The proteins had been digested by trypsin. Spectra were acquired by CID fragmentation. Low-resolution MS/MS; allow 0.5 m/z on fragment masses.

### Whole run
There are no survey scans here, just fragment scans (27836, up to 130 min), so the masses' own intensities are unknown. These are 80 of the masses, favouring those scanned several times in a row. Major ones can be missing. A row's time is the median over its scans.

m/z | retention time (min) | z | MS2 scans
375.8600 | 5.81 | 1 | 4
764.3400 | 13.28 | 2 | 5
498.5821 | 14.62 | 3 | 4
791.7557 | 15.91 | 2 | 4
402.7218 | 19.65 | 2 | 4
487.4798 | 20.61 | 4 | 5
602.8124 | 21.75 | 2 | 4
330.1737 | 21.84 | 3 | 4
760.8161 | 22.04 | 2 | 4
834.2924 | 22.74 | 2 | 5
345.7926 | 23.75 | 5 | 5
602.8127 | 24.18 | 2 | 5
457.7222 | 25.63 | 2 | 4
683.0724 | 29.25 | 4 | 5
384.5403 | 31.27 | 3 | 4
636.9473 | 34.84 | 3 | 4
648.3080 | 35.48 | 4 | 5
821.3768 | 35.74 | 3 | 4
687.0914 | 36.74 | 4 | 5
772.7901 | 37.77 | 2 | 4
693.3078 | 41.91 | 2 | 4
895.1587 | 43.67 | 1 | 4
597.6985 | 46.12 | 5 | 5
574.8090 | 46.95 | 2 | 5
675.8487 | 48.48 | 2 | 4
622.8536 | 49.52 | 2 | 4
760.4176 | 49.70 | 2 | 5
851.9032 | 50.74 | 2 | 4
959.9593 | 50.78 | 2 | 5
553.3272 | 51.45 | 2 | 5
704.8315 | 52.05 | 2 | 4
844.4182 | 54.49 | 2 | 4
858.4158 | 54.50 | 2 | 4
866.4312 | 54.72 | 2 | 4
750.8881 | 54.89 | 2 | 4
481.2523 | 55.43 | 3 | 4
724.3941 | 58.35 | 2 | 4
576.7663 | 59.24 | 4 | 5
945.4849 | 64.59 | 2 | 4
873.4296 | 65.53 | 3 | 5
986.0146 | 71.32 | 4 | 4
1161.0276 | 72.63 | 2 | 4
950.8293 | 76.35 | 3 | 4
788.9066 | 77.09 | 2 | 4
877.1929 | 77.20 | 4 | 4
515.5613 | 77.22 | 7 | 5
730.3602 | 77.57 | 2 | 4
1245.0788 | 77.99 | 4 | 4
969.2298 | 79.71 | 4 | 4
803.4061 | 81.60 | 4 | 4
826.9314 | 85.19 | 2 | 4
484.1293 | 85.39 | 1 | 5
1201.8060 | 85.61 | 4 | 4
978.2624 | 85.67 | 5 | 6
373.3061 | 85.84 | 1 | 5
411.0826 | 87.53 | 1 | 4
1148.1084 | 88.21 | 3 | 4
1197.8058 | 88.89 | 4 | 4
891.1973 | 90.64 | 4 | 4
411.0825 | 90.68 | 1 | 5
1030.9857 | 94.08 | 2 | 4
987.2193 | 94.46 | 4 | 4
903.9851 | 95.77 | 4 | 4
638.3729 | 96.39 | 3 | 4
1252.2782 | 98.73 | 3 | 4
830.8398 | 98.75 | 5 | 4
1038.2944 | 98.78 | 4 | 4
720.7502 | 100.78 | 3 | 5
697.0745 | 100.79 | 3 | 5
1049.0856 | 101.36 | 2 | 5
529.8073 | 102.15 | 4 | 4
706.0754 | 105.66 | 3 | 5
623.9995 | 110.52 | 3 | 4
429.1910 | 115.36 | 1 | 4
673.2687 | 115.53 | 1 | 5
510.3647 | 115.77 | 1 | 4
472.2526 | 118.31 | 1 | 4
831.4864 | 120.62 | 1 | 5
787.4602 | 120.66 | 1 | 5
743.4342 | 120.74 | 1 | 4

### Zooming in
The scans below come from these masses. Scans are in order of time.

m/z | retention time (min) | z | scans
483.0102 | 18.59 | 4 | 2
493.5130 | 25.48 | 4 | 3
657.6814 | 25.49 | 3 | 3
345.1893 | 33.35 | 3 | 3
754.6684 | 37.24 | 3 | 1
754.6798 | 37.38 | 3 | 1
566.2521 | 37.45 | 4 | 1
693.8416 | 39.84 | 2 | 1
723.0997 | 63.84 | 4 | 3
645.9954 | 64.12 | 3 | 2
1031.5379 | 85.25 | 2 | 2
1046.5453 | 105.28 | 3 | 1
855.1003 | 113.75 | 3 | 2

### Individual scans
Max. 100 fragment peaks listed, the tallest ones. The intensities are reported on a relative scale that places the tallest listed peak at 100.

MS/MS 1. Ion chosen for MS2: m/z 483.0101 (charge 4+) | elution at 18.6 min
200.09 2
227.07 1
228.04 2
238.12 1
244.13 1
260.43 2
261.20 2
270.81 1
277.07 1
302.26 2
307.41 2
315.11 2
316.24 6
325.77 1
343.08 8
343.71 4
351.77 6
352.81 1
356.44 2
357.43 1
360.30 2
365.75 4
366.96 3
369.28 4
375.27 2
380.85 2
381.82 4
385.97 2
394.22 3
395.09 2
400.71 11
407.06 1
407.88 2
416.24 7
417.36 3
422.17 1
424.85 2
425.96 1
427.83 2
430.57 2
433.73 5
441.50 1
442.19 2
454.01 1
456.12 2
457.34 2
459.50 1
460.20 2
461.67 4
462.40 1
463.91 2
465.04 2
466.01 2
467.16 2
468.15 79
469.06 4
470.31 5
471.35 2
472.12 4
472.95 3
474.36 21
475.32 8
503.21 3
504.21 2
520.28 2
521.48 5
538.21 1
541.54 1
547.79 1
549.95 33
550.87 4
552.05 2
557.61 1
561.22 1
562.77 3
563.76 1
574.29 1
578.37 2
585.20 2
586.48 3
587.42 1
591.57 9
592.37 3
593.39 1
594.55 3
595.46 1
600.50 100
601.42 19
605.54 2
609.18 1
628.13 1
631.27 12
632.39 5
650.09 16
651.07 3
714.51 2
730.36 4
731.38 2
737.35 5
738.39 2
Match: SRVC[Carbamidomethyl]QVTGKRPVTGNNR
Certainty: 0.99
Interpreted peaks:
  343.08 b3
  400.71 y11^3
  460.20 y4
  503.21 b4
  549.95 y10^2
  591.57 y11-H2O^2
  600.50 y11^2
  631.27 b5
  632.39 b5 iso1
  650.09 y12^2
  730.36 b6
  731.38 b6 iso1

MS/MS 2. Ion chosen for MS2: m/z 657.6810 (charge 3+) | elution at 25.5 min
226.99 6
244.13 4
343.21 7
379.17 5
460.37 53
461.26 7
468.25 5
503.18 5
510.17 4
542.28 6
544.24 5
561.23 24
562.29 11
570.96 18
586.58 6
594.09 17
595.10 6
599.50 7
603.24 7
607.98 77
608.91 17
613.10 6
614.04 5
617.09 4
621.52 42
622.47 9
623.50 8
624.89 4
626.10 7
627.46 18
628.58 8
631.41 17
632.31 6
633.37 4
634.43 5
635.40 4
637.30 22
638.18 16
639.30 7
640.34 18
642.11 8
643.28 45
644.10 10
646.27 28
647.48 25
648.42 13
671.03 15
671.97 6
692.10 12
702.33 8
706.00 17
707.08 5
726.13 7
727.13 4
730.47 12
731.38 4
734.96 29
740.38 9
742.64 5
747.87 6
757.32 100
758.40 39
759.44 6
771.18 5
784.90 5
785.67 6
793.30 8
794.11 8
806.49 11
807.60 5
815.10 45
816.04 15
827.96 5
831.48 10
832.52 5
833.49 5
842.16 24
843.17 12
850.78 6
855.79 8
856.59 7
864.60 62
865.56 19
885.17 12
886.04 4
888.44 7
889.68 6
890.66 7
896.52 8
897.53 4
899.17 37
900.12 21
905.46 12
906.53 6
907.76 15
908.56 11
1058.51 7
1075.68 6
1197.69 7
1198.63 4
Relative to scan 1, the neutral mass is about 42.01 Da heavier. Recurring here: that scan's b3, b4, b5, b6 and y4. Shifted by that mass, divided by the ion's charge: scan 1's y10^2 to 570.96, y11^2 to 621.52, y12^2 to 671.03.
Match: SRVC[Carbamidomethyl]QVTGK[Acetyl]RPVTGNNR
Certainty: 0.99
Interpreted peaks:
  244.13 b2
  343.21 b3
  460.37 y4
  461.26 y4 iso1
  503.18 b4
  561.23 y5
  562.29 y5 iso1
  570.96 y10^2
  607.98 b10^2
  621.52 y11^2
  631.41 b5
  632.31 b5 iso1
  643.28 y6-NH3
  644.10 y6-NH3 iso1
  671.03 y12^2
  706.00 b12^2
  730.47 b6
  731.38 b6 iso1
  734.96 y13^2
  740.38 y7-NH3
  757.32 y7
  758.40 y7 iso1
  784.90 b14^2
  815.10 y14^2
  831.48 b7
  832.52 b7 iso1
  842.16 b15^2
  864.60 y15^2
  888.44 b8
  899.17 b16^2
  1058.51 b9

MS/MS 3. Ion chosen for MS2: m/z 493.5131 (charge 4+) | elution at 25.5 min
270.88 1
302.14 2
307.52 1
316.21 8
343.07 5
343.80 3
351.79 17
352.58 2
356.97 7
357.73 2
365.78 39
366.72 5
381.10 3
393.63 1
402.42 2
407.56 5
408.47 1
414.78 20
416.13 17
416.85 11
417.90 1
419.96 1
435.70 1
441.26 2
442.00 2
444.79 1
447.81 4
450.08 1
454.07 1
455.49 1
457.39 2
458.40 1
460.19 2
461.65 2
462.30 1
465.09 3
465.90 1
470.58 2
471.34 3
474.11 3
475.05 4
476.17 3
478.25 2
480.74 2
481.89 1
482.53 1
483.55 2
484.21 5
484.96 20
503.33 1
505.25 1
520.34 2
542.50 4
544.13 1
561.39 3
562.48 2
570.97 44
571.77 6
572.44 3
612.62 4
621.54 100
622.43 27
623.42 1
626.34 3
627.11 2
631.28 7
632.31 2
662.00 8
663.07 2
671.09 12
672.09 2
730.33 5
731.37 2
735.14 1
The same neutral mass as scan 2, in a different charge state and at about the same time. Recurring here: scan 2's b3, b5, b6, y5, y10^2, y11^2 and y12^2.
Match: SRVC[Carbamidomethyl]QVTGK[Acetyl]RPVTGNNR
Certainty: 0.99
Interpreted peaks:
  316.21 b5^2
  343.07 b3
  365.78 b6^2
  414.78 y11^3
  416.13 b7^2
  561.39 y5
  570.97 y10^2
  621.54 y11^2
  631.28 b5
  632.31 b5 iso1
  671.09 y12^2
  730.33 b6
  731.37 b6 iso1

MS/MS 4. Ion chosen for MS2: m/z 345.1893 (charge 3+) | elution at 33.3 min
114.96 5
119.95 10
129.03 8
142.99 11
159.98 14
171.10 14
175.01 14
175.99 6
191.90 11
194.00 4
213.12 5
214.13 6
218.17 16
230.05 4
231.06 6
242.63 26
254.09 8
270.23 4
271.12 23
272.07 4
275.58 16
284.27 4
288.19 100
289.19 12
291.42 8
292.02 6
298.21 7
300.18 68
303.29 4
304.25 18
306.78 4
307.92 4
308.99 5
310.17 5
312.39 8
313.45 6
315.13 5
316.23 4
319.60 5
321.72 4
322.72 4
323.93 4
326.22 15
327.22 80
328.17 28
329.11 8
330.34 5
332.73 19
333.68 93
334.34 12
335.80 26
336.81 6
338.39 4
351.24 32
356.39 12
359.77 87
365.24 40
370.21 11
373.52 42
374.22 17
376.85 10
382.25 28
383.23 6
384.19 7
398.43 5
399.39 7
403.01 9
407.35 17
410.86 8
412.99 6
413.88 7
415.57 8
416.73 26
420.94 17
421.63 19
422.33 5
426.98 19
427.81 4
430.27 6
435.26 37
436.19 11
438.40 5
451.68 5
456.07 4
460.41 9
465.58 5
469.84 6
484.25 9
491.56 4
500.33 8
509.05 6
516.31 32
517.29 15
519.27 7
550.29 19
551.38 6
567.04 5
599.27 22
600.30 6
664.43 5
Match: NRVNDFLR
Certainty: 0.99
Interpreted peaks:
  119.95 Imm-F
  175.01 y1
  218.17 y3^2
  242.63 b4^2
  271.12 b2
  275.58 y4^2
  288.19 y2
  300.18 b5^2
  332.73 y5^2
  370.21 b3
  373.52 b6^2
  382.25 y6^2
  435.26 y3
  436.19 y3 iso1
  460.41 y7^2
  484.25 b4
  550.29 y4
  551.38 y4 iso1
  599.27 b5
  600.30 b5 iso1

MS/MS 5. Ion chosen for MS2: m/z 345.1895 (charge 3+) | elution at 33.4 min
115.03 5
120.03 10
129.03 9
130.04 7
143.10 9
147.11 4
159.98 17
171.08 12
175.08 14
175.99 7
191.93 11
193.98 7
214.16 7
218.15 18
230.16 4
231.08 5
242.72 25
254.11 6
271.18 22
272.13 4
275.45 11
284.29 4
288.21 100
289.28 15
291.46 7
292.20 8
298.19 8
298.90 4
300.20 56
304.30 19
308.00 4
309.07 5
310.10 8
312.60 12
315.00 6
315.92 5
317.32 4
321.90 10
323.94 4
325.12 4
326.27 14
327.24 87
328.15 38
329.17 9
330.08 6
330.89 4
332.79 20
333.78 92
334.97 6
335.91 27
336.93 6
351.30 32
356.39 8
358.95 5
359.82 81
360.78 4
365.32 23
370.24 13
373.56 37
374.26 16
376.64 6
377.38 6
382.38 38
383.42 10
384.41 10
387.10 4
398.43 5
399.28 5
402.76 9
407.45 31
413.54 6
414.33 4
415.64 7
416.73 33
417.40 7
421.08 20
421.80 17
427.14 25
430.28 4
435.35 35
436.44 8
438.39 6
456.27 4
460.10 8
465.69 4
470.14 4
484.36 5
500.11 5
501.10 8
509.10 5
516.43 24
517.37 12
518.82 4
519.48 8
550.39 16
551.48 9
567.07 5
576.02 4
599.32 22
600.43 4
Same precursor as scan 4 and at about the same time. Recurring here: scan 4's b5^2, b6^2, y1, y2, y3, y4, y5^2 and y6^2.
Match: NRVNDFLR
Certainty: 0.99
Interpreted peaks:
  120.03 Imm-F
  175.08 y1
  242.72 b4^2
  271.18 b2
  288.21 y2
  300.20 b5^2
  332.79 y5^2
  370.24 b3
  373.56 b6^2
  382.38 y6^2
  435.35 y3
  436.44 y3 iso1
  484.36 b4
  550.39 y4
  599.32 b5
  600.43 b5 iso1

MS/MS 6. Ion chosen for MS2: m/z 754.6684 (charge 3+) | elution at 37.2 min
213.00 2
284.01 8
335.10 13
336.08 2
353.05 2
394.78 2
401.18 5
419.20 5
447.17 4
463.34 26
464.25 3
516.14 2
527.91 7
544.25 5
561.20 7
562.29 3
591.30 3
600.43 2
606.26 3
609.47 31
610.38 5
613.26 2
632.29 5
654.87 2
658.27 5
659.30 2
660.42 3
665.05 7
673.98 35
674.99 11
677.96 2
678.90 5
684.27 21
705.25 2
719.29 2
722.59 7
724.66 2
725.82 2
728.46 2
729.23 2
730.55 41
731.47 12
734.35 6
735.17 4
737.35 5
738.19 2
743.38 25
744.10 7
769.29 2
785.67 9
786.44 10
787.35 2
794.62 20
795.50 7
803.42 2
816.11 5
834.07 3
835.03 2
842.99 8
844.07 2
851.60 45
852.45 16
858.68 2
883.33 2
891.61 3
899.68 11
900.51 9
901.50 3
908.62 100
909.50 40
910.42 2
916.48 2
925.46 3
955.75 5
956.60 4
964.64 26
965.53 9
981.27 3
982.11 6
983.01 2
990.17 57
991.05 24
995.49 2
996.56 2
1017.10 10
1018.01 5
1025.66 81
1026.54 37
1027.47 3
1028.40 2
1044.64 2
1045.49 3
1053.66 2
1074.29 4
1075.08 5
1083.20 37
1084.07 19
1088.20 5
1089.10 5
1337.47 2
Match: PDAYNNQIEYEHRAPEC[Carbamidomethyl]R
Certainty: 0.99
Interpreted peaks:
  284.01 b3
  335.10 y2
  463.34 y7^2
  609.47 y9^2
  632.29 y5
  658.27 b6-NH3
  659.30 b6-NH3 iso1
  673.98 y10^2
  684.27 y16^3
  730.55 y11^2
  794.62 y12^2
  803.42 b7
  816.11 b13^2
  851.60 y13^2 or b14^2
  899.68 y14-H2O^2 or b15^2
  908.62 y14^2
  925.46 y7
  964.64 b16^2
  990.17 y15^2
  1025.66 y16^2
  1044.64 b17^2
  1045.49 b9
  1083.20 y17^2
  1337.47 b11

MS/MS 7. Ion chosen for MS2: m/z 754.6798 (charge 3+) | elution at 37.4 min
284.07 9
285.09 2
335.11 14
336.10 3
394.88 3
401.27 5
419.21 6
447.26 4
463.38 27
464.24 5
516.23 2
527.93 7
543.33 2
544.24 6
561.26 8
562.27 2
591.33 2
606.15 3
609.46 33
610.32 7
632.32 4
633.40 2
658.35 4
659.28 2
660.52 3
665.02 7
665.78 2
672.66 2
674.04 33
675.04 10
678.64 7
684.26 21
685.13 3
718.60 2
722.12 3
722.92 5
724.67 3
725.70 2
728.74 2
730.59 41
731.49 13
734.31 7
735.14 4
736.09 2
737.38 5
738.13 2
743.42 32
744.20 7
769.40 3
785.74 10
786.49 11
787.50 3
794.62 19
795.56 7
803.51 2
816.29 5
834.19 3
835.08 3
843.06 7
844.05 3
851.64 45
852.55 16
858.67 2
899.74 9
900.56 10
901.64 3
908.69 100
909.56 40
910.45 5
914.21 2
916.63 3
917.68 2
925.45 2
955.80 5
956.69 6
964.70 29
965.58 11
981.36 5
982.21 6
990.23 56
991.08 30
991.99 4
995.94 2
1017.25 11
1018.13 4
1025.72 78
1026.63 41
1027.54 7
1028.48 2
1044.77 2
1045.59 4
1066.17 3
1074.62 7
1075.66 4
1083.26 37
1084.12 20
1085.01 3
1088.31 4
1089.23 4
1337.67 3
The same precursor as scan 6 and at about the same time. The peaks in common include that scan's y10^2, y11^2, y12^2, y14^2, y15^2, y16^2, y16^3 and y17^2.
Match: PDAYNNQIEYEHRAPEC[Carbamidomethyl]R
Certainty: 0.90
Interpreted peaks:
  284.07 b3
  335.11 y2
  463.38 y7^2
  609.46 y9^2
  632.32 y5
  674.04 y10^2
  684.26 y16^3
  730.59 y11^2
  785.74 y12-H2O^2 or y12-NH3^2
  794.62 y12^2
  851.64 y13^2 or b14^2
  899.74 b15^2 or y14-H2O^2
  908.69 y14^2
  925.45 y7
  964.70 b16^2
  990.23 y15^2
  1025.72 y16^2
  1045.59 b9
  1083.26 y17^2
  1337.67 b11

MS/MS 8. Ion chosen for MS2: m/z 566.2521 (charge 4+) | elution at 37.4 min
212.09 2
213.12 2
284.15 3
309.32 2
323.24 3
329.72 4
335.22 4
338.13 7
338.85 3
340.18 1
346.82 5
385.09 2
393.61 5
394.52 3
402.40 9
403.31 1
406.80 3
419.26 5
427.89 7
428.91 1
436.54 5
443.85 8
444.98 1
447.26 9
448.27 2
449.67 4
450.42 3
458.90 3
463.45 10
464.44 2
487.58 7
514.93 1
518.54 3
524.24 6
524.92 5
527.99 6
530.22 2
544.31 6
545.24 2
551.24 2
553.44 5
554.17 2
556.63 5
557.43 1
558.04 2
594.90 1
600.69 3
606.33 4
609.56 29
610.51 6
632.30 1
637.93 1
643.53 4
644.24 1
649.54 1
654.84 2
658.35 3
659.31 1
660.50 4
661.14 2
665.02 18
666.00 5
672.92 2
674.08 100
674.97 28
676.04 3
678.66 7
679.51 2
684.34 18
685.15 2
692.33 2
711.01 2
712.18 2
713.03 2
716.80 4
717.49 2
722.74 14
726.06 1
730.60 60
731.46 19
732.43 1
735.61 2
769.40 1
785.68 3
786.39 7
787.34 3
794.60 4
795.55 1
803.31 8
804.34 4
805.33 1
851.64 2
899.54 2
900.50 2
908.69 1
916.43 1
The same neutral mass as scan 6, in a different charge state and at about the same time. The peaks in common include that scan's b3, b7, y2, y7^2, y9^2, y10^2, y11^2 and y16^3.
Match: PDAYNNQIEYEHRAPEC[Carbamidomethyl]R
Certainty: 0.90
Interpreted peaks:
  213.12 b2
  284.15 b3
  335.22 y2
  402.40 b7^2
  447.26 b4
  448.27 b4 iso1
  463.45 y7^2
  609.56 y9^2
  665.02 y10-H2O^2
  674.08 y10^2
  684.34 y16^3
  722.74 y17^3
  730.60 y11^2
  803.31 b7
  804.34 b7 iso1

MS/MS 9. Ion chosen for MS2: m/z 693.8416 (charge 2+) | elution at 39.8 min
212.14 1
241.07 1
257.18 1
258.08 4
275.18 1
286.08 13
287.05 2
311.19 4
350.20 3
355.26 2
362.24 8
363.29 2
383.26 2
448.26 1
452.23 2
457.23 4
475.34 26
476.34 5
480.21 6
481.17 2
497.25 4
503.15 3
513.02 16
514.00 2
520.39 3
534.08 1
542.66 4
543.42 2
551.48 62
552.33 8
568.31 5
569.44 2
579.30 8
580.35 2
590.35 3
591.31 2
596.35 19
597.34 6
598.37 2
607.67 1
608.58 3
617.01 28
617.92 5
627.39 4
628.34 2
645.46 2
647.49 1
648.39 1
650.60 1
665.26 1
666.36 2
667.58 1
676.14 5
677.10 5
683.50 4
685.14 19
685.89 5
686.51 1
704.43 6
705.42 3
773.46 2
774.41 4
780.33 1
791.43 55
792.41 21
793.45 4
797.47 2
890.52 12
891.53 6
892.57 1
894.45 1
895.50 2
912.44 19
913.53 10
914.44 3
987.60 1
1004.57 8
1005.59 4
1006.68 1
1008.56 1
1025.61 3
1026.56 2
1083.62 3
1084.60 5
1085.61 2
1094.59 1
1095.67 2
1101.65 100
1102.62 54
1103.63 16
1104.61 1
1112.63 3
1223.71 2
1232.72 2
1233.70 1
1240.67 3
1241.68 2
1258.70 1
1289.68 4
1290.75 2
Match: PGMPNVSNDLSQK
Certainty: 0.90
Interpreted peaks:
  286.08 b3
  355.26 a4
  362.24 y3
  363.29 y3 iso1
  475.34 y4
  476.34 y4 iso1
  480.21 b5-NH3
  481.17 b5-NH3 iso1
  497.25 b5
  551.48 y10^2
  568.31 a6
  579.30 b6-NH3
  580.35 b6-NH3 iso1
  590.35 y5
  591.31 y5 iso1
  596.35 b6
  597.34 b6 iso1
  617.01 y11^2
  683.50 b7
  685.14 precursor-H2O^2
  704.43 y6
  705.42 y6 iso1
  774.41 y7-NH3
  791.43 y7
  792.41 y7 iso1
  797.47 b8
  890.52 y8
  891.53 y8 iso1
  895.50 b9-NH3
  912.44 b9
  913.53 b9 iso1
  1004.57 y9
  1005.59 y9 iso1
  1025.61 b10
  1026.56 b10 iso1
  1083.62 y10-H2O
  1101.65 y10
  1102.62 y10 iso1
  1112.63 b11
  1232.72 y11
  1233.70 y11 iso1
  1240.67 b12
  1241.68 b12 iso1
  1289.68 y12
  1290.75 y12 iso1

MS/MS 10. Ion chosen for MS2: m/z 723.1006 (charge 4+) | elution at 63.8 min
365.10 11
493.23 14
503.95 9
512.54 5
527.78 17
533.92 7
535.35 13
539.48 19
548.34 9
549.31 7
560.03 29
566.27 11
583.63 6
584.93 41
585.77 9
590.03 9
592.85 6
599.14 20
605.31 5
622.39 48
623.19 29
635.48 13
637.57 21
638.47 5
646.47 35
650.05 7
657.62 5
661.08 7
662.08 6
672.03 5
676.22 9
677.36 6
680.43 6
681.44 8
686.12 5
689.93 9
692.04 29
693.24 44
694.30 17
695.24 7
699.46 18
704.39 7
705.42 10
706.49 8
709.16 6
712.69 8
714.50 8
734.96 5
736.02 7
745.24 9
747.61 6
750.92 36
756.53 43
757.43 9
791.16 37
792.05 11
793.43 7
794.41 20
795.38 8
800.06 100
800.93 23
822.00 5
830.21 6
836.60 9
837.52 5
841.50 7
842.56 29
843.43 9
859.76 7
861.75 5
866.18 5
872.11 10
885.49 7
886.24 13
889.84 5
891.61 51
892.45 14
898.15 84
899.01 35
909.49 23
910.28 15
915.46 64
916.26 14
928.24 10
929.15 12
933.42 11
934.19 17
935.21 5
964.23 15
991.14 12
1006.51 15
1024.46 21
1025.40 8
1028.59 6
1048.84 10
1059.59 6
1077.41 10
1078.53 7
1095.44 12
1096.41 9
Match: HHC[Carbamidomethyl]EKTYLVTLESPVADDTAEQFAK
Certainty: 0.99
Interpreted peaks:
  365.10 y3
  493.23 y4
  535.35 b8^2
  584.93 b9^2
  605.31 y5-NH3
  622.39 y5
  635.48 b10^2
  646.47 y12^2
  689.93 y13^2
  693.24 y6
  694.30 y6 iso1
  756.53 b12^2
  791.16 b13-H2O^2
  793.43 b6
  794.41 y7
  795.38 y7 iso1
  800.06 b13^2
  891.61 b23^3
  898.15 b15^2
  909.49 y8
  915.46 b24^3
  933.42 b16^2
  991.14 b17^2
  1024.46 y9
  1025.40 y9 iso1
  1048.84 b18^2 or y19^2
  1095.44 y10
  1096.41 y10 iso1

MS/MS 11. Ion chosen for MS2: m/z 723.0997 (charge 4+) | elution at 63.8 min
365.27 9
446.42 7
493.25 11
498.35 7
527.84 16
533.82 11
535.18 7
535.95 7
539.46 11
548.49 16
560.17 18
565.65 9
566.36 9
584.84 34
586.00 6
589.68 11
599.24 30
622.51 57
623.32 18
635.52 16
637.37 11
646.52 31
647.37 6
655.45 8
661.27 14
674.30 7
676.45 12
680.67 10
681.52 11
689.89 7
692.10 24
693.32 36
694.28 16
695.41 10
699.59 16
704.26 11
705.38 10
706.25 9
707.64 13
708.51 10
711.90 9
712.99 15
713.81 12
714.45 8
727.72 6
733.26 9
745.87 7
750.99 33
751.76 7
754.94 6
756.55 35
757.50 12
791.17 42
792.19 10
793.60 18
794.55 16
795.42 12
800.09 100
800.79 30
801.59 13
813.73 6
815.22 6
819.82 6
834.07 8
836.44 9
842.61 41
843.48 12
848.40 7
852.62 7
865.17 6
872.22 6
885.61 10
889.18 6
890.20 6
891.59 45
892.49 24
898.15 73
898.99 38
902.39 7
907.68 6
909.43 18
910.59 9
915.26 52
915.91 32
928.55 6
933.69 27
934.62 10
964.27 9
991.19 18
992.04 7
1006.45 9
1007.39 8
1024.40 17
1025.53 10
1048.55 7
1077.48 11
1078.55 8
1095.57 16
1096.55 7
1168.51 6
Same precursor as scan 10 and at about the same time. Recurring here: that scan's y4, y5, y6, y8, y9, y10, y12^2 and y13^2.
Match: HHC[Carbamidomethyl]EKTYLVTLESPVADDTAEQFAK
Certainty: 0.99
Interpreted peaks:
  365.27 y3
  493.25 y4
  535.18 b8^2
  584.84 b9^2
  622.51 y5
  623.32 y5 iso1
  635.52 b10^2
  646.52 y12^2
  674.30 b5-H2O
  689.89 y13^2
  692.10 b11^2 or b5
  693.32 y6
  694.28 y6 iso1
  756.55 b12^2
  800.09 b13^2
  842.61 b22^3
  848.40 b14^2
  891.59 b23^3
  898.15 b15^2
  909.43 y8
  910.59 y8 iso1
  915.26 b24^3
  933.69 b16^2
  991.19 b17^2
  1006.45 y9-H2O
  1024.40 y9
  1025.53 y9 iso1
  1048.55 b18^2
  1077.48 y10-H2O
  1095.57 y10
  1096.55 y10 iso1
  1168.51 b9

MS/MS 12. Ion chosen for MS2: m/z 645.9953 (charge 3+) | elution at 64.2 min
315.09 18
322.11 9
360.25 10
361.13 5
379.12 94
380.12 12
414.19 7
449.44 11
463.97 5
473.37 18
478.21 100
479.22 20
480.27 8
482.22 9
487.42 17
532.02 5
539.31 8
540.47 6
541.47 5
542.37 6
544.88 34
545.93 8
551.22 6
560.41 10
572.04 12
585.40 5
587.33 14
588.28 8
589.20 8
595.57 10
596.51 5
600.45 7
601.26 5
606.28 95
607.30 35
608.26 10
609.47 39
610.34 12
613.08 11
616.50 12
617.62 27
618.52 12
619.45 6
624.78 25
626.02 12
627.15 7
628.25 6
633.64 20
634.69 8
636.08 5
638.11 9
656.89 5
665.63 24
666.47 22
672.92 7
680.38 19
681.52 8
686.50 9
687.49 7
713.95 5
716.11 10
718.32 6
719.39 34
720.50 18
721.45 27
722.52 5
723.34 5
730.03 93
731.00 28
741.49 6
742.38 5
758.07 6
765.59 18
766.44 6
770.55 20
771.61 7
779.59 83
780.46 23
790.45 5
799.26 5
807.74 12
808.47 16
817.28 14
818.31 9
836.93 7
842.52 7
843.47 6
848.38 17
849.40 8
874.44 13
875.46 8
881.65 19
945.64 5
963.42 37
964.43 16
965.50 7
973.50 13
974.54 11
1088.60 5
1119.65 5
Match: VPKDVFMGVDELQVGM[Oxidation]R
Certainty: 0.99
Interpreted peaks:
  322.11 y2
  360.25 y6^2
  379.12 y3
  380.12 y3 iso1
  478.21 y4
  479.22 y4 iso1
  482.22 y8^2
  487.42 b9^2
  539.31 b5
  544.88 b10^2
  560.41 y10^2
  589.20 y5-NH3
  606.28 y5
  607.30 y5 iso1
  609.47 b11^2
  686.50 b6
  719.39 y6
  720.50 y6 iso1
  730.03 b13^2
  770.55 b14-H2O^2
  779.59 b14^2
  848.38 y7
  849.40 y7 iso1
  874.44 b8
  875.46 b8 iso1
  881.65 b16^2
  963.42 y8
  964.43 y8 iso1
  973.50 b9
  1088.60 b10
  1119.65 y10

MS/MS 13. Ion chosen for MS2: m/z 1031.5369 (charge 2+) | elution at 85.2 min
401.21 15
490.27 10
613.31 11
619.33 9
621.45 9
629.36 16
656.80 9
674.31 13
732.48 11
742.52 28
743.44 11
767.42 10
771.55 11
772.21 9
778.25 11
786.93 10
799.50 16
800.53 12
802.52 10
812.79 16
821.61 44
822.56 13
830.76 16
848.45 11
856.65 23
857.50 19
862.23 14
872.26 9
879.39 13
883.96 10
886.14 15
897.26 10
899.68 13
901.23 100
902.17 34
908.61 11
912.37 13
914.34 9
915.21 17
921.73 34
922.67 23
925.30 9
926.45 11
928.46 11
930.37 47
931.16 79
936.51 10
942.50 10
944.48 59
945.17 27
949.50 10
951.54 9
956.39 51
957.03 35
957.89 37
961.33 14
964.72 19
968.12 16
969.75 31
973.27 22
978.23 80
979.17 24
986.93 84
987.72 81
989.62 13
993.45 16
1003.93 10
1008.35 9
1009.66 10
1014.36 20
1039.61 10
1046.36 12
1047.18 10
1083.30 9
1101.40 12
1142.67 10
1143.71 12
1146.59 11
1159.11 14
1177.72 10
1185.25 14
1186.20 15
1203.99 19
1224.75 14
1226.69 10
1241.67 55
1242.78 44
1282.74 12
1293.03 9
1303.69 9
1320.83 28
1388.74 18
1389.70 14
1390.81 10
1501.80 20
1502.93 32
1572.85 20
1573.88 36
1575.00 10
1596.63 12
Match: NFPNRLGTGANVFLASAELA
Certainty: 0.99
Interpreted peaks:
  490.27 y5
  629.36 b5
  674.31 y7
  742.52 b6
  743.44 b6 iso1
  771.55 a7
  799.50 b7
  821.61 y8
  822.56 y8 iso1
  901.23 y18^2
  957.89 b9
  1142.67 b11
  1224.75 b12-NH3
  1241.67 b12
  1242.78 b12 iso1
  1320.83 y14
  1388.74 b13
  1389.70 b13 iso1
  1501.80 b14
  1572.85 b15

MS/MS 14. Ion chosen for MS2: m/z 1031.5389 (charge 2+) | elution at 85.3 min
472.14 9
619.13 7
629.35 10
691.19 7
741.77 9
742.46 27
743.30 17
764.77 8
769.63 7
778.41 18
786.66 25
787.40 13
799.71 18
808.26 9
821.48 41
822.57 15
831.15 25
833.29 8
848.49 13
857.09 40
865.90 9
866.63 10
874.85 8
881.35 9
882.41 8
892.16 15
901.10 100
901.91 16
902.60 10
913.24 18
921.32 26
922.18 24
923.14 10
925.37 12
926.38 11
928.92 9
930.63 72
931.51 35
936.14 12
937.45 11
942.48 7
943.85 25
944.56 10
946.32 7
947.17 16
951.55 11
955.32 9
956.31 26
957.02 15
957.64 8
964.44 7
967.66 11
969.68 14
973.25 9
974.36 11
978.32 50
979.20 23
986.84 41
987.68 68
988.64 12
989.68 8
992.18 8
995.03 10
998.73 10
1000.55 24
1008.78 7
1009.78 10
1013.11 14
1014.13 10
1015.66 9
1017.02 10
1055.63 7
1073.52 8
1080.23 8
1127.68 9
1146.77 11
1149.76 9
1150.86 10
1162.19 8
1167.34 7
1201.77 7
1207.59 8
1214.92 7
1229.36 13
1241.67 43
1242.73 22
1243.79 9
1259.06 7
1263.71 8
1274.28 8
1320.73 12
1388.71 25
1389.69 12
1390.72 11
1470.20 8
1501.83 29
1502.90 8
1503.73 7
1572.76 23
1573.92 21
Same precursor as scan 13 and at about the same time. Shared peaks include that scan's b9, b12, b13, b14, b15, y8, y14 and y18^2.
Match: NFPNRLGTGANVFLASAELA
Certainty: 0.99
Interpreted peaks:
  629.35 b5
  742.46 b6
  743.30 b6 iso1
  821.48 y8
  822.57 y8 iso1
  901.10 y18^2
  930.63 b18^2
  957.64 b9
  1241.67 b12
  1242.73 b12 iso1
  1263.71 y13
  1320.73 y14
  1388.71 b13
  1389.69 b13 iso1
  1501.83 b14
  1502.90 b14 iso1
  1572.76 b15
  1573.92 b15 iso1

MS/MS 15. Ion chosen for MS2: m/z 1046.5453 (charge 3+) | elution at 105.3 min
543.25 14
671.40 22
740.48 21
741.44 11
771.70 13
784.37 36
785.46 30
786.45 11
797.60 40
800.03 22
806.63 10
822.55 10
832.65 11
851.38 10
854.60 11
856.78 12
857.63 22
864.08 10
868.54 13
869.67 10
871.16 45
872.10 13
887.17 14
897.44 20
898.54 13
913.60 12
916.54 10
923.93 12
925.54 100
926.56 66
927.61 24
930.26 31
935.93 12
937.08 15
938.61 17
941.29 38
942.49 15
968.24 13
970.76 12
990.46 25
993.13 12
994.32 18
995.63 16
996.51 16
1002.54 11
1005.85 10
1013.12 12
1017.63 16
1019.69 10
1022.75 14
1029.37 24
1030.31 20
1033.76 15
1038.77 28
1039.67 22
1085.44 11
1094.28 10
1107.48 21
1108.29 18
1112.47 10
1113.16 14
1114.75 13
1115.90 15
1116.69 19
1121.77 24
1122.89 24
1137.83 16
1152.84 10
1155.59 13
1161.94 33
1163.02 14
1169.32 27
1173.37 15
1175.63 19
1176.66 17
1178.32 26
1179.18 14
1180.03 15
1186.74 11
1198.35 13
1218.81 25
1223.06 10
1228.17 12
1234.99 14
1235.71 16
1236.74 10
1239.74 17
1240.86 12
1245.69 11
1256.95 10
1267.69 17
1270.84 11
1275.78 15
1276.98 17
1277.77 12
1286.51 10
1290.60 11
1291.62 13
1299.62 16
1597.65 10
Match: none found

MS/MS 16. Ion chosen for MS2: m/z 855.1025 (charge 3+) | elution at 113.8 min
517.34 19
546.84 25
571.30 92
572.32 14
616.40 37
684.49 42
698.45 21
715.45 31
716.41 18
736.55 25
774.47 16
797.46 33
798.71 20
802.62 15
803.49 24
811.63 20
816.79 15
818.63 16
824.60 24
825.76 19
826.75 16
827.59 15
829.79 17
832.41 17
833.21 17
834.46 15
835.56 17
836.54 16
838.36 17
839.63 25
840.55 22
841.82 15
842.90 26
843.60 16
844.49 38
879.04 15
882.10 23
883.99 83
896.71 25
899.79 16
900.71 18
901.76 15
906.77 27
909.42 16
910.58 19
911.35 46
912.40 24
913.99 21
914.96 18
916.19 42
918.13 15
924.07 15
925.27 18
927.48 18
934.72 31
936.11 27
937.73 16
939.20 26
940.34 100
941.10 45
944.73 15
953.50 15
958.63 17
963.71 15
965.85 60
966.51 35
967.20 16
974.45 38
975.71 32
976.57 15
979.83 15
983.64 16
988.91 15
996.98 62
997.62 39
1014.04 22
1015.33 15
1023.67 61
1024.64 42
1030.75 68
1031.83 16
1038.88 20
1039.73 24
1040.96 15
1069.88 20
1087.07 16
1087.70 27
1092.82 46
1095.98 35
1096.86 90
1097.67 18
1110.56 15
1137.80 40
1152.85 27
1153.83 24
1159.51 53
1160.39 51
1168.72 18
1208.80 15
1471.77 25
Match: ALEDMGFYCVDNLPVVLLPDLAR
Certainty: 0.90
Interpreted peaks:
  571.30 y5
  572.32 y5 iso1
  684.49 y6
  736.55 b13^2
  797.46 y7
  883.99 b16^2
  896.71 y8
  900.71 y16^2
  909.42 b8-H2O
  927.48 b8
  940.34 b17^2
  974.45 y17^2
  996.98 b18^2
  1092.82 y10
  1159.51 b21^2
  1471.77 b13

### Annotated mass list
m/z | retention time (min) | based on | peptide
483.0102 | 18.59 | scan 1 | SRVC[Carbamidomethyl]QVTGKRPVTGNNR
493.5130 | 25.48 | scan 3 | SRVC[Carbamidomethyl]QVTGK[Acetyl]RPVTGNNR
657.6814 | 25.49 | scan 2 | SRVC[Carbamidomethyl]QVTGK[Acetyl]RPVTGNNR
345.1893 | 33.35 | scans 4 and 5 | NRVNDFLR
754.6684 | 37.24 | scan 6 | PDAYNNQIEYEHRAPEC[Carbamidomethyl]R
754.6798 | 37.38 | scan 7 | PDAYNNQIEYEHRAPEC[Carbamidomethyl]R
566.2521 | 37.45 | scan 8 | PDAYNNQIEYEHRAPEC[Carbamidomethyl]R
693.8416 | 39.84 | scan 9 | PGMPNVSNDLSQK
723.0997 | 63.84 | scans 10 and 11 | HHC[Carbamidomethyl]EKTYLVTLESPVADDTAEQFAK
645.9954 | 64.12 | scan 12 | VPKDVFMGVDELQVGM[Oxidation]R
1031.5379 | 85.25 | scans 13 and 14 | NFPNRLGTGANVFLASAELA
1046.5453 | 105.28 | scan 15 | unknown
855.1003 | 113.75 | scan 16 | ALEDMGFYCVDNLPVVLLPDLAR